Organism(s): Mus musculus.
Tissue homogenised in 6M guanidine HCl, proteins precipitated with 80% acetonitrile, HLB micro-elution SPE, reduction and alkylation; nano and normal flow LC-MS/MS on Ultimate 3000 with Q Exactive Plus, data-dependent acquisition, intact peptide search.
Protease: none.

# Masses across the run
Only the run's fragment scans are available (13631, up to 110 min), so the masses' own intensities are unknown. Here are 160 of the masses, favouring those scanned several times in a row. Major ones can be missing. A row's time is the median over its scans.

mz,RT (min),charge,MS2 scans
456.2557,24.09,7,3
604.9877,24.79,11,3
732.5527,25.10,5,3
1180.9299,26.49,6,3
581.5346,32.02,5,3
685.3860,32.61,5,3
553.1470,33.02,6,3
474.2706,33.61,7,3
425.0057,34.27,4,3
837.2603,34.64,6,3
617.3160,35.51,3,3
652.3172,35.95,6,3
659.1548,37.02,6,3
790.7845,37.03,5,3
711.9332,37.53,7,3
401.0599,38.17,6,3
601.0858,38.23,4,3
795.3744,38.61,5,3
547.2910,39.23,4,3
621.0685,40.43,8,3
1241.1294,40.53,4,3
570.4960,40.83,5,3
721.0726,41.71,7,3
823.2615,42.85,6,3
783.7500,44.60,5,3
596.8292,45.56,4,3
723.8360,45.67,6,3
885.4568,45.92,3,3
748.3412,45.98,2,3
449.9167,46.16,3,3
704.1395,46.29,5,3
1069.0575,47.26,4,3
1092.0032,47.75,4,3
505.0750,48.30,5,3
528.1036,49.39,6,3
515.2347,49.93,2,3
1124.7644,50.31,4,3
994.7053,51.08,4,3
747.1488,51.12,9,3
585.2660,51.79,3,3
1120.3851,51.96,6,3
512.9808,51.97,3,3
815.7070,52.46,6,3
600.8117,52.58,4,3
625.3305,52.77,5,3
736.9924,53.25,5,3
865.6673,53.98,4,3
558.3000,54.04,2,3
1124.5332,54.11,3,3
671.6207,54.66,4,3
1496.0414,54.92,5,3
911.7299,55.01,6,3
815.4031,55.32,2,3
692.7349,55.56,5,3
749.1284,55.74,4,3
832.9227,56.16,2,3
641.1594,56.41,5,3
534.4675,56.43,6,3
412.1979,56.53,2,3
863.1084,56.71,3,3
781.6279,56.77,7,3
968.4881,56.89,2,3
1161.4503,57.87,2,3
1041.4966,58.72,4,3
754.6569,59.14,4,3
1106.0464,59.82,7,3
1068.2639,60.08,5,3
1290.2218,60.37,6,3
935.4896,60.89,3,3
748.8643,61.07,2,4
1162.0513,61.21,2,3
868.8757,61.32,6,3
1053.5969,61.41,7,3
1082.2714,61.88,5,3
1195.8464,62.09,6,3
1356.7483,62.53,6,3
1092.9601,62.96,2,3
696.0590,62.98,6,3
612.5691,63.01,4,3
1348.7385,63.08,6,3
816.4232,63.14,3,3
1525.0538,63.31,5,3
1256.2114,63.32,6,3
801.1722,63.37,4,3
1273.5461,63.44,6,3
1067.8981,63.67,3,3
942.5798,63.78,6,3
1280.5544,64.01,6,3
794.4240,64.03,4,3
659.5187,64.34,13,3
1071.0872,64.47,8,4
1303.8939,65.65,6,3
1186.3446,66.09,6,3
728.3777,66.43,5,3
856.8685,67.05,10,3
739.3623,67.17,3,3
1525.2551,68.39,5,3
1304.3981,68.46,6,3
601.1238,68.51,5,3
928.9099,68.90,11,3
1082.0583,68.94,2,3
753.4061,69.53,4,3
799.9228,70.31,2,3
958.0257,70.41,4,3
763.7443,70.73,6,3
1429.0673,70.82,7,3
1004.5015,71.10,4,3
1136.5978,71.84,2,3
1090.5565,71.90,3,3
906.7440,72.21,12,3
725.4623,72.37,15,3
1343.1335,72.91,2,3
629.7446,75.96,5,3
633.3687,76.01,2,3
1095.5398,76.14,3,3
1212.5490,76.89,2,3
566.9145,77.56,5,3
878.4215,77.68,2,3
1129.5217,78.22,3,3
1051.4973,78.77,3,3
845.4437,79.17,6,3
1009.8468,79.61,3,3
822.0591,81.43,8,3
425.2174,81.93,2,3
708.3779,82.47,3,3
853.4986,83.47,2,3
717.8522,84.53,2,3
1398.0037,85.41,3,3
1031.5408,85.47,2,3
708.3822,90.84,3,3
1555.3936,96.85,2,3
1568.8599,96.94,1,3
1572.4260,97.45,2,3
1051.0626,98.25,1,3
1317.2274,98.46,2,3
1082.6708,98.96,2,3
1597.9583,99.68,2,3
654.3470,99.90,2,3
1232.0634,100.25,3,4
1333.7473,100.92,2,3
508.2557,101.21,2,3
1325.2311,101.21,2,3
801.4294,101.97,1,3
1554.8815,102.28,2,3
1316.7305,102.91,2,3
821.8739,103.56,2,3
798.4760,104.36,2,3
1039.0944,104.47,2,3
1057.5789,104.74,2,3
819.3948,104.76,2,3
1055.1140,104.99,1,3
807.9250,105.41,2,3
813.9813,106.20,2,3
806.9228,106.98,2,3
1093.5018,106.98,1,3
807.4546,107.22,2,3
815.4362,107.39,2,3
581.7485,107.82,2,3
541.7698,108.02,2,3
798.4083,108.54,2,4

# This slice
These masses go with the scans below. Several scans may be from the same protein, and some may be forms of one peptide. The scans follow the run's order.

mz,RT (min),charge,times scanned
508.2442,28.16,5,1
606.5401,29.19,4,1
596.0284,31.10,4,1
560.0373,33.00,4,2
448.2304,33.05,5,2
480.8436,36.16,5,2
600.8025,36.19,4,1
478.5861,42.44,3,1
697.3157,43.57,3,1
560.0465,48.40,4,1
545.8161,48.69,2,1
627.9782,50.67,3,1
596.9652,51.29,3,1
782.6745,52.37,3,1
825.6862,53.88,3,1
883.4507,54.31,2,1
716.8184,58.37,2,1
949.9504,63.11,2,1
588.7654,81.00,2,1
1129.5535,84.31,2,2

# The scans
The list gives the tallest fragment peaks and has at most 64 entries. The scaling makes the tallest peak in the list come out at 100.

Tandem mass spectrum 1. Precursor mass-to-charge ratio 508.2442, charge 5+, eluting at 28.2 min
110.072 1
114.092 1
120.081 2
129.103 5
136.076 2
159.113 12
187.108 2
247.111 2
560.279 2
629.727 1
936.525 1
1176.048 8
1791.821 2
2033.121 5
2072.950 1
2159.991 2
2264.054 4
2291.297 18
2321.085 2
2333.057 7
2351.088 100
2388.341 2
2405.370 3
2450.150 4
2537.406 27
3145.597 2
Rank 1: SVSSSSYRRMFGGSGTSSRPSSNR [toss-up]
Protein: Vimentin (Vim, P20152), if the peptide is right
Peak labels: [(2351.088, "y22"), (159.113, "a2"), (1176.048, "y22(2+)"), (2450.150, "y23"), (2264.054, "y21"), (136.076, "Imm-Y"), (2159.991, "y20-NH3"), (560.279, "y5"), (187.108, "b2"), (120.081, "Imm-F"), (2072.950, "y19-NH3")]

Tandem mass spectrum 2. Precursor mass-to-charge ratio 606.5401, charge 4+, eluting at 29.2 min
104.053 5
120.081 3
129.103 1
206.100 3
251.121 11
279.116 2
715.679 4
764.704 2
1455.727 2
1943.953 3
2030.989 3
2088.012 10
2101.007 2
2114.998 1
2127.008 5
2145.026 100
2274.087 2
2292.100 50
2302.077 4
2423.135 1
Rank 1: MFGGSGTSSRPSSNRSYVTTSTR [very likely]
Protein: Vimentin (Vim, P20152)
Peak labels: [(2145.026, "y21"), (2292.100, "y22"), (251.121, "a2"), (2088.012, "y20"), (2127.008, "y21-H2O"), (104.053, "Imm-M"), (715.679, "y21(3+)"), (1943.953, "y18"), (120.081, "Imm-F"), (2030.989, "y19"), (1455.727, "y13"), (2274.087, "y22-H2O"), (764.704, "y22(3+)"), (279.116, "b2"), (2423.135, "parent")]

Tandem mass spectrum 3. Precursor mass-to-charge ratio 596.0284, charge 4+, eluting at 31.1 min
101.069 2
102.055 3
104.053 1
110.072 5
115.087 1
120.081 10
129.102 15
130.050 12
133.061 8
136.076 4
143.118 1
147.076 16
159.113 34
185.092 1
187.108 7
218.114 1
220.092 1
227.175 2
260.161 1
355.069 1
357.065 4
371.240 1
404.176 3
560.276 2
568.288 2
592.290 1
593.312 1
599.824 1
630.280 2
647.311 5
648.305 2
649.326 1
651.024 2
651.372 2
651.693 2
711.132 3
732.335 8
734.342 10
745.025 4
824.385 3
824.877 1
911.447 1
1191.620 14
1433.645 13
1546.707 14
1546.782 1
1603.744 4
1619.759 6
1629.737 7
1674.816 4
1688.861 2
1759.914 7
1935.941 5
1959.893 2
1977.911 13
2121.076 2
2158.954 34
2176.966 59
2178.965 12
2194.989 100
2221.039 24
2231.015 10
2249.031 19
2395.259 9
Rank 1: SVSSSSYRRMFGGSGTSSRPSSN [very likely]
Protein: Vimentin (Vim, P20152)
Peak labels: [(2194.989, "y21"), (2176.966, "y21-H2O"), (159.113, "a2"), (2221.039, "a22"), (2249.031, "b22"), (1546.707, "b15"), (1977.911, "b19"), (734.342, "y7"), (2231.015, "b22-H2O"), (120.081, "Imm-F"), (133.061, "y1"), (732.335, "y21(3+)"), (187.108, "b2"), (1629.737, "b16-H2O"), (647.311, "y6"), (136.076, "Imm-Y"), (824.385, "b16(2+)"), (404.176, "y4"), (1959.893, "b19-H2O"), (630.280, "y6-NH3"), (560.276, "y5"), (104.053, "Imm-M"), (185.092, "internal PS"), (220.092, "y2")]

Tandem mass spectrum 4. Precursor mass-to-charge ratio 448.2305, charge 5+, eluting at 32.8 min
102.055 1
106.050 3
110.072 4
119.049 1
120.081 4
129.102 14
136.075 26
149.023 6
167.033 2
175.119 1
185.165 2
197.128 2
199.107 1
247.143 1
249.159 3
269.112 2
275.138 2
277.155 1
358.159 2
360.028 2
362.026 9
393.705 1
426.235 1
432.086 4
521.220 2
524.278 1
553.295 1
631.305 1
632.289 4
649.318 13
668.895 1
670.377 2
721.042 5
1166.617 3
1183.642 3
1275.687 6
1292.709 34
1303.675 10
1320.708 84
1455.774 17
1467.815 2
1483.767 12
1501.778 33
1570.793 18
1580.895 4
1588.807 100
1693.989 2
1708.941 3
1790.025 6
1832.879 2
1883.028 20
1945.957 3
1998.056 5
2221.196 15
Rank 1: KYLEDPRYPRYPRPHYS [very likely]
Protein: Proline rich, lacrimal 1 (Prol1, E9PYQ4)
Peak labels: [(1588.807, "y12"), (136.075, "Imm-Y"), (1570.793, "y12-H2O"), (649.318, "b5"), (632.289, "b5-NH3"), (110.072, "Imm-H"), (106.050, "y1"), (1945.957, "y15"), (269.112, "y2"), (521.220, "internal YLED"), (1832.879, "y14"), (358.159, "internal LED"), (275.138, "b2-NH3"), (670.377, "internal PRYPR"), (102.055, "Imm-E"), (631.305, "b5-H2O")]

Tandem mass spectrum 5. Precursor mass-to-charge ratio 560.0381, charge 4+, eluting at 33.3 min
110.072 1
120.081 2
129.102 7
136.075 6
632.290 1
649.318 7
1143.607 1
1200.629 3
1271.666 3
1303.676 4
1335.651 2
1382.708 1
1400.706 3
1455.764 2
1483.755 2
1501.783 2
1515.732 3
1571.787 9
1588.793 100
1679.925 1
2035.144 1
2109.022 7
Rank 1: KYLEDPRYPRYPRPHYS [toss-up]
Protein: Proline rich, lacrimal 1 (Prol1, E9PYQ4), if the peptide is right
Peak labels: [(1588.793, "y12"), (1571.787, "y12-NH3"), (649.318, "b5"), (2109.022, "y16"), (136.075, "Imm-Y"), (1335.651, "y10"), (632.290, "b5-NH3"), (110.072, "Imm-H")]

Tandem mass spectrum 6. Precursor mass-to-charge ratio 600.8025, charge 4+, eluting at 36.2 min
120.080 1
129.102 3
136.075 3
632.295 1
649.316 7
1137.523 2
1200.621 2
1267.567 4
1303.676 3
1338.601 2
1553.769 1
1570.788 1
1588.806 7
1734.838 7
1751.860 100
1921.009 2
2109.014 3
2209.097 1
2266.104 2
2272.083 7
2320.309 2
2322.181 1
Against scan 4, the neutral mass is about 163.06 Da heavier. Recurring here: that scan's b5. Shifted by that mass: that scan's y12 to 1751.860 (y13 here), y15 to 2109.014 (y16 here).
Rank 1: KYLEDPRYPRYPRPHYSY [toss-up]
Protein: Proline rich, lacrimal 1 (Prol1, E9PYQ4), if the peptide is right
Peak labels: [(1751.860, "y13"), (649.316, "b5"), (2272.083, "y17"), (1734.838, "y13-NH3"), (136.075, "Imm-Y"), (2109.014, "y16"), (632.295, "b5-NH3")]

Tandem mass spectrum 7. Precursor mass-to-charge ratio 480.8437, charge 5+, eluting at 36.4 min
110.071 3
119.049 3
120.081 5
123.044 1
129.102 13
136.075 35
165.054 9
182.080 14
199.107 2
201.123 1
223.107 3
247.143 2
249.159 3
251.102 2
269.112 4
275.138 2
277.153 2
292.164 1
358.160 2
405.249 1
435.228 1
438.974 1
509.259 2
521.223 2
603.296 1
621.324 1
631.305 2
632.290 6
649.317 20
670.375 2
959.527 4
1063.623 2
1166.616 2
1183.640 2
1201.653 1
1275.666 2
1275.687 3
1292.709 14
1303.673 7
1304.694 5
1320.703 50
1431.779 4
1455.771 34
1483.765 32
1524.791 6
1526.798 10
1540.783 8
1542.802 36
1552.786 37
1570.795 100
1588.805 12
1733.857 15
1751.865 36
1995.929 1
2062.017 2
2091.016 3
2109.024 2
Relative to scan 4, the neutral mass is about 163.07 Da heavier. Shared peaks include scan 4's b5. Shifted by that mass: scan 4's y1 to 269.112 (y2 here), y12 to 1751.865 (y13 here), y14 to 1995.929 (y15 here), y15 to 2109.024 (y16 here).
Rank 1: KYLEDPRYPRYPRPHYSY [very likely]
Protein: Proline rich, lacrimal 1 (Prol1, E9PYQ4)
Peak labels: [(1751.865, "y13"), (136.075, "Imm-Y"), (649.317, "b5"), (1733.857, "y13-H2O"), (182.080, "y1"), (632.290, "b5-NH3"), (269.112, "y2"), (2091.016, "y16-H2O"), (110.071, "Imm-H"), (2109.024, "y16"), (521.223, "internal YLED"), (275.138, "b2-NH3"), (358.160, "internal LED"), (631.305, "b5-H2O"), (670.375, "internal PRYPR"), (251.102, "y2-H2O"), (1995.929, "y15"), (292.164, "b2"), (405.249, "b3"), (621.324, "a5")]

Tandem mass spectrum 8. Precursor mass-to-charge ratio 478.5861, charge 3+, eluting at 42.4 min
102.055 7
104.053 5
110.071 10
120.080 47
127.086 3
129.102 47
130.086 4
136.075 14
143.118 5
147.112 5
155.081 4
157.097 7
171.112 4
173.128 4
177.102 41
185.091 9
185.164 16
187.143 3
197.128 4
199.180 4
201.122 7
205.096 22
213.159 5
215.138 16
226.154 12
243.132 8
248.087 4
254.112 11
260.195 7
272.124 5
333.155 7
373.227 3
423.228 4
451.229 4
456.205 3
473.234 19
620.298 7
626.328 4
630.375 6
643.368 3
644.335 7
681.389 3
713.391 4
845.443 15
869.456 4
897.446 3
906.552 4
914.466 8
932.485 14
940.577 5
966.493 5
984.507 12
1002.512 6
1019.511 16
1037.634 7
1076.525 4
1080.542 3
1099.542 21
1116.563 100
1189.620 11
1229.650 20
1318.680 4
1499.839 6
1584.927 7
Rank 1: GFIPSSPKFPKDN [near certain]
Protein: Proline rich, lacrimal 1 (Prol1, E9PYQ4)
Peak labels: [(1116.563, "y10"), (120.080, "Imm-F"), (177.102, "a2"), (205.096, "b2"), (1099.542, "y10-NH3"), (1229.650, "y11"), (473.234, "y4"), (1019.511, "y9"), (845.443, "y7"), (932.485, "y8"), (226.154, "internal PK"), (254.112, "internal PSS-H2O"), (185.091, "internal PS"), (914.466, "y8-H2O"), (157.097, "internal PS-CO"), (644.335, "internal PSSPKF"), (620.298, "y5"), (272.124, "internal PSS"), (248.087, "y2"), (423.228, "y7(2+)"), (713.391, "internal PKFPKD"), (456.205, "y4-NH3")]

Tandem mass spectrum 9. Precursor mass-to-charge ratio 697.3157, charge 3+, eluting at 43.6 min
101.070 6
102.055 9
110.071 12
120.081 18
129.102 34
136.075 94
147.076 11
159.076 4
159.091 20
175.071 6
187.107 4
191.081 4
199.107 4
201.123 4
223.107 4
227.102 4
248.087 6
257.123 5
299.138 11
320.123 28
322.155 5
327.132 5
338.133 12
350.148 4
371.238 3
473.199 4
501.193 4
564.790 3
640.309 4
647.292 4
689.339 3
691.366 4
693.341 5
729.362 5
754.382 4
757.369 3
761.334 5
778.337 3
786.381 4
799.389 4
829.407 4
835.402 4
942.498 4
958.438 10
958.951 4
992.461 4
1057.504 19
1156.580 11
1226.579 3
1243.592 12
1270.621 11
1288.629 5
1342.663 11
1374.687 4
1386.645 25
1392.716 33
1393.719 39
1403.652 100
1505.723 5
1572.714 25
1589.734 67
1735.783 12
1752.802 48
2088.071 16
Rank 1: SSYYWPRNFQNGKDVND [very likely]
Protein: Alpha-amylase 1 (Amy1, P00687)
Peak labels: [(1403.652, "y12"), (136.075, "Imm-Y"), (1589.734, "y13"), (1752.802, "y14"), (320.123, "b3-H2O"), (1386.645, "y12-NH3"), (1572.714, "y13-NH3"), (159.091, "Imm-W"), (120.081, "Imm-F"), (338.133, "b3"), (1735.783, "y14-NH3"), (299.138, "internal YY-CO"), (147.076, "a2"), (958.438, "y15(2+)"), (101.070, "Imm-Q"), (175.071, "b2"), (248.087, "y2"), (693.341, "y12-H2O(2+)"), (322.155, "internal YW-CO"), (761.334, "y7"), (327.132, "internal YY"), (473.199, "a4"), (647.292, "y6"), (350.148, "internal YW"), (501.193, "b4"), (786.381, "y13-H2O(2+)"), (757.369, "internal PRNFQN")]

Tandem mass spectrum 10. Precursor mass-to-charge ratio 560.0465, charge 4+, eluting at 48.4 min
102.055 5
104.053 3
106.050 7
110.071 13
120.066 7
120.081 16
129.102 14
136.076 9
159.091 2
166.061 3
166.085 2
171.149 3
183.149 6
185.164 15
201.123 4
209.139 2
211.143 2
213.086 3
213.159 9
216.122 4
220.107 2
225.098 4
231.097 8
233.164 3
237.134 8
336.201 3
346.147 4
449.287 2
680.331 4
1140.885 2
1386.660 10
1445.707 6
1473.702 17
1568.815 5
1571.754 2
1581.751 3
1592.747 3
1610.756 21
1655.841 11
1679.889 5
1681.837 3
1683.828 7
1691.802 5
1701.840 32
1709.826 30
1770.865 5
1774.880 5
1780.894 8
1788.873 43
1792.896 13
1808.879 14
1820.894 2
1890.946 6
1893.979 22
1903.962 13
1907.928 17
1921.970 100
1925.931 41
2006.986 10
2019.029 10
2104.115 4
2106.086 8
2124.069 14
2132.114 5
Rank 1: IVVHSPSRPWWERYQPIS [very likely]
Protein: Alpha-amylase 1 (Amy1, P00687)
Peak labels: [(1921.970, "b15"), (1788.873, "y14"), (1925.931, "y15"), (1701.840, "y13"), (1893.979, "a15"), (1907.928, "y15-H2O"), (185.164, "a2"), (2124.069, "y17"), (1903.962, "b15-H2O"), (110.071, "Imm-H"), (2006.986, "y16-H2O"), (2019.029, "b16"), (136.076, "Imm-Y"), (213.159, "b2"), (237.134, "internal VH"), (1683.828, "y13-H2O"), (106.050, "y1"), (183.149, "internal PI-CO"), (102.055, "Imm-E"), (2132.114, "b17"), (1770.865, "y14-H2O"), (201.123, "y2-H2O"), (2104.115, "a17"), (225.098, "internal HS"), (336.201, "internal VVH"), (159.091, "Imm-W"), (211.143, "internal PI"), (209.139, "internal VH-CO"), (449.287, "b4")]

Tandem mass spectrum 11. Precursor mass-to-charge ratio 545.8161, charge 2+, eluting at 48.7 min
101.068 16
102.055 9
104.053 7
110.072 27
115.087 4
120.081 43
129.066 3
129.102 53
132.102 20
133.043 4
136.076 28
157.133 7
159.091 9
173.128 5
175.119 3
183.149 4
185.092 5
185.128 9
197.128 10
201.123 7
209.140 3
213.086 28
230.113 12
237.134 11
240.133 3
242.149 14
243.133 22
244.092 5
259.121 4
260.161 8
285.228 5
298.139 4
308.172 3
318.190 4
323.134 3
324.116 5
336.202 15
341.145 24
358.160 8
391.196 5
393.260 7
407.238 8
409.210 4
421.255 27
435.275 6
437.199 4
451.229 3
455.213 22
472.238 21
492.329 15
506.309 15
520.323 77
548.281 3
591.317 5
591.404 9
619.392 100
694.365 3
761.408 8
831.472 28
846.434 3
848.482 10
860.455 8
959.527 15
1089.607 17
Rank 1: IAVHVVPDQL [near certain]
Protein: Macrophage migration inhibitory factor (Mif, P34884)
Peak labels: [(619.392, "b6"), (520.323, "b5"), (213.086, "internal PD"), (831.472, "b8"), (421.255, "b4"), (110.072, "Imm-H"), (341.145, "internal PDQ"), (243.133, "y2-NH3"), (455.213, "y4-NH3"), (472.238, "y4"), (132.102, "y1"), (492.329, "a5"), (959.527, "b9"), (336.202, "internal VHV"), (242.149, "y2-H2O"), (237.134, "internal VH"), (197.128, "internal VP"), (185.128, "b2"), (358.160, "y3-NH3"), (407.238, "b8-H2O(2+)"), (260.161, "y2"), (157.133, "a2"), (393.260, "a4"), (185.092, "internal PD-CO"), (244.092, "internal DQ"), (308.172, "internal AVH"), (209.140, "internal VH-CO")]

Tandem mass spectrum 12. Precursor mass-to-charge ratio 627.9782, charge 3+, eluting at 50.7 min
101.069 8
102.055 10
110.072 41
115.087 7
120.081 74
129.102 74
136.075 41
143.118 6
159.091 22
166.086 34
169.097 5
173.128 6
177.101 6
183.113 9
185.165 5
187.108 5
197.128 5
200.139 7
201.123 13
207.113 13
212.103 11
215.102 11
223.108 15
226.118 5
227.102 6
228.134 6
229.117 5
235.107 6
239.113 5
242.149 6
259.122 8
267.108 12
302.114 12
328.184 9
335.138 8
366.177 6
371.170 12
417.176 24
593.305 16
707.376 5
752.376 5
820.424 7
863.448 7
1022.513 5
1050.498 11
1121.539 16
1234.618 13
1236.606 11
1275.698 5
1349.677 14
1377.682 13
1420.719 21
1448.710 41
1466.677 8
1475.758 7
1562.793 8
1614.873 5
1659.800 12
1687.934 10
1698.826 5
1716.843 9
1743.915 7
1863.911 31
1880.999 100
Rank 1: VDIAKEC[Carbamidomethyl]ERYLAPNGF [very likely]
Protein: Alpha-amylase 1 (Amy1, P00687)
Peak labels: [(120.081, "Imm-F"), (136.075, "Imm-Y"), (1448.710, "b12"), (166.086, "y1"), (417.176, "y4-NH3"), (1420.719, "a12"), (223.108, "y2"), (1349.677, "a11"), (1377.682, "b11"), (1659.800, "b14"), (215.102, "b2"), (102.055, "Imm-E"), (328.184, "b3"), (1716.843, "b15"), (1466.677, "y12-NH3"), (187.108, "a2"), (1698.826, "b15-H2O")]

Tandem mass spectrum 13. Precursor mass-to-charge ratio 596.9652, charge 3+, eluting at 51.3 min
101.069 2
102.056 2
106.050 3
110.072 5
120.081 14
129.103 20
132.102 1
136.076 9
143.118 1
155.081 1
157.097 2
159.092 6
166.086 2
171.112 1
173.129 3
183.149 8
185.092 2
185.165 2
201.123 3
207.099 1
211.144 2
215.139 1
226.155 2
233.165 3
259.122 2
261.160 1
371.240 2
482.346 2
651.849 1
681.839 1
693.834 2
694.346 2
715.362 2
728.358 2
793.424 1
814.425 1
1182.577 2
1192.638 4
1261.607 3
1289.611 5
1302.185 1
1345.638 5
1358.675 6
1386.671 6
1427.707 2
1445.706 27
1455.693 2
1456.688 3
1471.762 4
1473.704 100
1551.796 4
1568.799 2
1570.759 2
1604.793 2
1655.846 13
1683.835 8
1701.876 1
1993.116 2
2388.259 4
Relative to scan 10, the neutral mass is about 448.28 Da lighter. The peaks in common include scan 10's y1 and y13. Moved by the same mass: that scan's b15 to 1473.704 (b11 here), b16 to 1570.759 (b12 here), b17 to 1683.835 (b13 here).
Rank 1: SPSRPWWERYQPIS [near certain]
Protein: Alpha-amylase 1 (Amy1, P00687)
Peak labels: [(1473.704, "b11"), (1445.706, "a11"), (1655.846, "a13"), (136.076, "Imm-Y"), (1683.835, "b13"), (183.149, "internal PI-CO"), (159.092, "Imm-W"), (1345.638, "b10"), (1456.688, "b11-NH3"), (201.123, "y2-H2O"), (106.050, "y1"), (1182.577, "b9"), (102.056, "Imm-E"), (1570.759, "b12"), (157.097, "a2"), (185.092, "b2"), (1604.793, "y12"), (1455.693, "b11-H2O"), (211.144, "internal PI"), (728.358, "b11-H2O(2+)"), (1701.876, "y13")]

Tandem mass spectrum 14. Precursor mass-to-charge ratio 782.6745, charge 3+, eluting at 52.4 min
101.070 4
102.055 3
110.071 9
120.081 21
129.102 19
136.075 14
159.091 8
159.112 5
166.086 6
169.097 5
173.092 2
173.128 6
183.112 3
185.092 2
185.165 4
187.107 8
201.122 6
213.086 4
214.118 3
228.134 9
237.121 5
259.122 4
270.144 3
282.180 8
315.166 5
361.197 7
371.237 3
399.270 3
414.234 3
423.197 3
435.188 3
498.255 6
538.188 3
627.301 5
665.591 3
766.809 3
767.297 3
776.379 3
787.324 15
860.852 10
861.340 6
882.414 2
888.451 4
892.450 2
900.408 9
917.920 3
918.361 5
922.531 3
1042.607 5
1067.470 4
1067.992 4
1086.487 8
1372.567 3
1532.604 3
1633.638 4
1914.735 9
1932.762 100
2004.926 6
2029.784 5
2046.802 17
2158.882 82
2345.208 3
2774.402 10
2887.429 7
Rank 1: VSINPDSTC[Carbamidomethyl]GNDWIC[Carbamidomethyl]EHRW [near certain]
Protein: Alpha-amylase 1 (Amy1, P00687)
Peak labels: [(1932.762, "y15"), (2046.802, "y16"), (787.324, "y5"), (860.852, "y13(2+)"), (110.071, "Imm-H"), (900.408, "y6"), (228.134, "internal IN"), (1914.735, "y15-H2O"), (187.107, "b2"), (282.180, "b3-H2O"), (1086.487, "y7"), (159.091, "Imm-W"), (361.197, "y2"), (498.255, "y3"), (173.128, "internal SI-CO"), (201.122, "internal SI"), (2029.784, "y16-NH3"), (315.166, "internal SIN"), (918.361, "y14(2+)"), (169.097, "b2-H2O"), (159.112, "a2"), (627.301, "y4"), (1633.638, "y12"), (213.086, "internal PD"), (102.055, "Imm-E"), (414.234, "b4"), (1372.567, "y10"), (183.112, "internal SI-H2O"), (766.809, "y11(2+)"), (1532.604, "y11"), (185.092, "internal PD-CO")]

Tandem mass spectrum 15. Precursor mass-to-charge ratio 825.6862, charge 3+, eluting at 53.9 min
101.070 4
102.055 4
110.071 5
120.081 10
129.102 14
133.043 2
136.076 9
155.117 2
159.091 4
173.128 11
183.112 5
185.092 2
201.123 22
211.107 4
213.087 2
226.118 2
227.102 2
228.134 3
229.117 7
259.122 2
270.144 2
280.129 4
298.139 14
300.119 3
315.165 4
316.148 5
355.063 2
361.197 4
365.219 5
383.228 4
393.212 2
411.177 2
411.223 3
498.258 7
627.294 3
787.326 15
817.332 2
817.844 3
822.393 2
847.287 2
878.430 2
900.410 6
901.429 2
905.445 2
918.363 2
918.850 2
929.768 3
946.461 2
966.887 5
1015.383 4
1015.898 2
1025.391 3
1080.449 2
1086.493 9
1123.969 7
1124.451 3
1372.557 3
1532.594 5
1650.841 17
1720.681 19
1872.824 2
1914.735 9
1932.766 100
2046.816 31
Against scan 14, the neutral mass is about 129.04 Da heavier. Recurring here: scan 14's y3, y4, y5, y6, y7, y14(2+), y15 and y16. Moved by the same mass: scan 14's b2 to 316.148 (b3 here).
Rank 1: EVSINPDSTC[Carbamidomethyl]GNDWIC[Carbamidomethyl]EHRW [near certain]
Protein: Alpha-amylase 1 (Amy1, P00687)
Peak labels: [(1932.766, "y15"), (2046.816, "y16"), (201.123, "a2"), (1720.681, "y13"), (787.326, "y5"), (298.139, "b3-H2O"), (1086.493, "y7"), (1123.969, "y18(2+)"), (498.258, "y3"), (229.117, "b2"), (900.410, "y6"), (110.071, "Imm-H"), (966.887, "y15(2+)"), (316.148, "b3"), (211.107, "b2-H2O"), (159.091, "Imm-W"), (361.197, "y2"), (315.165, "internal SIN"), (102.055, "a1"), (627.294, "y4"), (411.223, "b4-H2O"), (228.134, "internal IN"), (300.119, "internal PDS"), (1080.449, "y17(2+)"), (213.087, "internal PD"), (133.043, "Imm-C(cam)"), (918.363, "y14(2+)"), (817.332, "y12(2+)"), (185.092, "internal PD-CO")]

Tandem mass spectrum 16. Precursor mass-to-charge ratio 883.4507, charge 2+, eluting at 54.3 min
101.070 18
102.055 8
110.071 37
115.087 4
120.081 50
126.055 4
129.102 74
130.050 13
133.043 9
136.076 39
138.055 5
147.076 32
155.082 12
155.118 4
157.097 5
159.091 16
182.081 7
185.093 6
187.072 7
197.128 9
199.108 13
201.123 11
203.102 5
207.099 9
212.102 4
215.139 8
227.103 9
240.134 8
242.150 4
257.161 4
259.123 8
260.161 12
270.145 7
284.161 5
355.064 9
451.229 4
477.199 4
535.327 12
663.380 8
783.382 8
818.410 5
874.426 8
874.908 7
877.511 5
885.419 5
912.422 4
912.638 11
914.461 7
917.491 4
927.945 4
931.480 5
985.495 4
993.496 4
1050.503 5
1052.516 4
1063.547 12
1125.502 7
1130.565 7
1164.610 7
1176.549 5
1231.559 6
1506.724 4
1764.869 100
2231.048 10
Rank 1: ISTGGGETGETLQKFLQ [very likely]
Protein: Periostin (Postn, Q62009)
Peak labels: [(120.081, "Imm-F"), (147.076, "y1"), (101.070, "Imm-Q"), (130.050, "y1-NH3"), (535.327, "y4"), (260.161, "y2"), (201.123, "b2"), (102.055, "Imm-E"), (663.380, "y5"), (783.382, "y15(2+)"), (1164.610, "y10"), (1231.559, "b13"), (818.410, "y16-NH3(2+)"), (284.161, "b3-H2O"), (877.511, "y7"), (1506.724, "b15"), (242.150, "y2-H2O")]

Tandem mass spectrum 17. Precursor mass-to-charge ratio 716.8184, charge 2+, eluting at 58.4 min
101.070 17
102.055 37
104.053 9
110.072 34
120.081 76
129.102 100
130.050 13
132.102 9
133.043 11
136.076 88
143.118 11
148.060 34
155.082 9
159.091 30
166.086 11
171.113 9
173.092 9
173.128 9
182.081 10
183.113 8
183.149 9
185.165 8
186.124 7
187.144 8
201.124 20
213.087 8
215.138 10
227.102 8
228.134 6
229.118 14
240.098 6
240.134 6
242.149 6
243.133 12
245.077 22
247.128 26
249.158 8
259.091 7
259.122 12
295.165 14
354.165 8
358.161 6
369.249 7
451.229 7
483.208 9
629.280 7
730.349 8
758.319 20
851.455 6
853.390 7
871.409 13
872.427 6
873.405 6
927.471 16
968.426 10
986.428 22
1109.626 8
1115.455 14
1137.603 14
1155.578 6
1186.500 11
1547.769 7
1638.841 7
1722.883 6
Rank 1: QELEEELDEAVE [near certain]
Protein: Neuroendocrine convertase 2 (Pcsk2, P21661)
Peak labels: [(102.055, "Imm-E"), (148.060, "y1"), (247.128, "y2"), (986.428, "b8"), (758.319, "b6"), (101.070, "a1"), (1115.455, "b9"), (229.118, "y2-H2O"), (130.050, "y1-H2O"), (871.409, "b7"), (1186.500, "b10"), (968.426, "b8-H2O"), (483.208, "b4-NH3"), (354.165, "b3-NH3"), (853.390, "b7-H2O"), (629.280, "b5"), (358.161, "internal ELD"), (240.098, "b2-H2O")]

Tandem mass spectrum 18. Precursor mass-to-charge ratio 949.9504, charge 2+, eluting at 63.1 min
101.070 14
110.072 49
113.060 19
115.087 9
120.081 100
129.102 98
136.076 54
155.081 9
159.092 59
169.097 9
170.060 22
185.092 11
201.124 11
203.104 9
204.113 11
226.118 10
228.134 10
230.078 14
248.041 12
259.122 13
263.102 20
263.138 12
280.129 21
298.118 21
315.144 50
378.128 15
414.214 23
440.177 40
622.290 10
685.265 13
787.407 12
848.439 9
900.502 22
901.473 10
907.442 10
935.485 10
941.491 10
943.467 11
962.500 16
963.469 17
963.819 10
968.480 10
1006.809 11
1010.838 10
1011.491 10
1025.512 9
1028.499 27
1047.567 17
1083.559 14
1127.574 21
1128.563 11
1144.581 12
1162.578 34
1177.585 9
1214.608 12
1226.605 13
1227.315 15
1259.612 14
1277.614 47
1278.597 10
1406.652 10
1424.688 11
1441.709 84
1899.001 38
Rank 1: no reliable match

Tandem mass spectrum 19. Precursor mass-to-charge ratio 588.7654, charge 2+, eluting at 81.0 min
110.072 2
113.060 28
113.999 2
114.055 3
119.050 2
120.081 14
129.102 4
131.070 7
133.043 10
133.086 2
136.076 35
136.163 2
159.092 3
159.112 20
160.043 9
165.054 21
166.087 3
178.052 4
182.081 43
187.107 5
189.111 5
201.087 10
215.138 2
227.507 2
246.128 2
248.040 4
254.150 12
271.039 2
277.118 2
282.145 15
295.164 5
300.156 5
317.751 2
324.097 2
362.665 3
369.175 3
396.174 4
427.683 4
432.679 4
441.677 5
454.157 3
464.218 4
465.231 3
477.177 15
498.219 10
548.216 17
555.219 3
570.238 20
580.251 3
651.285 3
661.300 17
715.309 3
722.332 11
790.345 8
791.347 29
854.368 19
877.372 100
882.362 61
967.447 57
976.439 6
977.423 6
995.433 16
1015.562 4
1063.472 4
Rank 1: EAVSEIQGPC[Carbamidomethyl]S [likely]
Protein: Telomere-associated protein RIF1 (Rif1, Q6PR54), if the peptide is right
Peak labels: [(877.372, "y8"), (661.300, "y6"), (548.216, "y5"), (282.145, "b3-H2O"), (133.043, "Imm-C(cam)"), (201.087, "b2"), (498.219, "b5-H2O"), (790.345, "y7"), (976.439, "y9"), (300.156, "b3"), (580.251, "parent-NH3(2+)"), (369.175, "b4-H2O")]

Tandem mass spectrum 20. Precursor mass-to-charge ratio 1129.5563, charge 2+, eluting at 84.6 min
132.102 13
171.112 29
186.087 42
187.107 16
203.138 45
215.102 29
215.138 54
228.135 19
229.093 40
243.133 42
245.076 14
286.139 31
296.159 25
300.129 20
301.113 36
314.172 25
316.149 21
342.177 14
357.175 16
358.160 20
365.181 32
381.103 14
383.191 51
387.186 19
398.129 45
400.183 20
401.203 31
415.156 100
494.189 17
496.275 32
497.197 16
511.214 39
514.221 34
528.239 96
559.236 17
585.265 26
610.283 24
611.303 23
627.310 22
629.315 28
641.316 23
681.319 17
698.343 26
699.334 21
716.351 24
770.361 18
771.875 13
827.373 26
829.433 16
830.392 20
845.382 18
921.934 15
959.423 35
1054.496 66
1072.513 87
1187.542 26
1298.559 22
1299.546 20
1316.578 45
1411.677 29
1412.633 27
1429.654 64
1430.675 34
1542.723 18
Rank 1: EIASLDSENIDEILNNADVAL [near certain]
Protein: Endoplasmic reticulum resident protein 44 (Erp44, Q9D1Q6)
Peak labels: [(415.156, "internal NNAD"), (1072.513, "b10"), (1054.496, "b10-H2O"), (1429.654, "b13"), (215.138, "a2"), (383.191, "b4-H2O"), (1316.578, "b12"), (203.138, "y2"), (186.087, "internal NA"), (243.133, "b2"), (229.093, "internal NN"), (301.113, "internal NAD"), (959.423, "b9"), (496.275, "b5-H2O"), (401.203, "b4"), (286.139, "internal ADV"), (1411.677, "b13-H2O"), (215.102, "internal DV"), (171.112, "internal VA"), (629.315, "b6"), (1412.633, "b13-NH3"), (698.343, "b7-H2O"), (827.373, "b8-H2O"), (1187.542, "b11"), (314.172, "b3"), (296.159, "b3-H2O"), (716.351, "b7"), (611.303, "b6-H2O"), (1298.559, "b12-H2O"), (699.334, "y7-NH3"), (316.149, "internal SLD"), (300.129, "internal NNA"), (400.183, "internal NADV"), (1299.546, "b12-NH3"), (358.160, "internal IDE"), (387.186, "internal ASLD"), (228.135, "internal NI"), (1542.723, "b14"), (845.382, "b8"), (187.107, "internal DV-CO"), (829.433, "y8"), (357.175, "internal ENI"), (342.177, "internal LNN"), (245.076, "internal DE"), (132.102, "y1")]

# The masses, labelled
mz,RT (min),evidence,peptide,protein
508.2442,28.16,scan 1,SVSSSSYRRMFGGSGTSSRPSSNR (uncertain),"Vim, if the peptide is right"
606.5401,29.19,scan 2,MFGGSGTSSRPSSNRSYVTTSTR,Vim
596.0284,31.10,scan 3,SVSSSSYRRMFGGSGTSSRPSSN,Vim
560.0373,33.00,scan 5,KYLEDPRYPRYPRPHYS (uncertain),"Prol1, if the peptide is right"
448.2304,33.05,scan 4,KYLEDPRYPRYPRPHYS,Prol1
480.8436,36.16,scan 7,KYLEDPRYPRYPRPHYSY,Prol1
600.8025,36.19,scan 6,KYLEDPRYPRYPRPHYSY (uncertain),"Prol1, if the peptide is right"
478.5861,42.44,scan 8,GFIPSSPKFPKDN,Prol1
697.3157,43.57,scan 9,SSYYWPRNFQNGKDVND,Amy1
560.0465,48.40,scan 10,IVVHSPSRPWWERYQPIS,Amy1
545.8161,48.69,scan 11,IAVHVVPDQL,Mif
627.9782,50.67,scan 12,VDIAKEC[Carbamidomethyl]ERYLAPNGF,Amy1
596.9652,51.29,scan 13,SPSRPWWERYQPIS,Amy1
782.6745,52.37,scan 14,VSINPDSTC[Carbamidomethyl]GNDWIC[Carbamidomethyl]EHRW,Amy1
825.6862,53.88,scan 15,EVSINPDSTC[Carbamidomethyl]GNDWIC[Carbamidomethyl]EHRW,Amy1
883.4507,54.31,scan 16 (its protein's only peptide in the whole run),ISTGGGETGETLQKFLQ,Postn (rests on one peptide)
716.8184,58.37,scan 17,QELEEELDEAVE,Pcsk2
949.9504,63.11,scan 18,unlabelled,-
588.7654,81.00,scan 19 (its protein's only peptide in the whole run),EAVSEIQGPC[Carbamidomethyl]S (uncertain),"Rif1, if the peptide is right (rests on one peptide)"
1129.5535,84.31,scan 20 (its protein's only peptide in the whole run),EIASLDSENIDEILNNADVAL,Erp44 (rests on one peptide)

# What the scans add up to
- Scans 2 and 3: 2 peptides of Vimentin (Vim, P20152). These scans cover residues 5-36 of its 466 residues. Scan 1 may belong here too.
- Scans 4, 7 and 8: 3 peptides of Proline rich, lacrimal 1 (Prol1, E9PYQ4). These scans cover residues 35-65 of its 312 residues. Scans 5 and 6 may belong here too.
- Scans 9, 10, 12, 13, 14 and 15: 6 peptides of Alpha-amylase 1 (Amy1, P00687). These scans cover residues 37-52, 64-81, 355-371 and 384-403 of its 511 residues.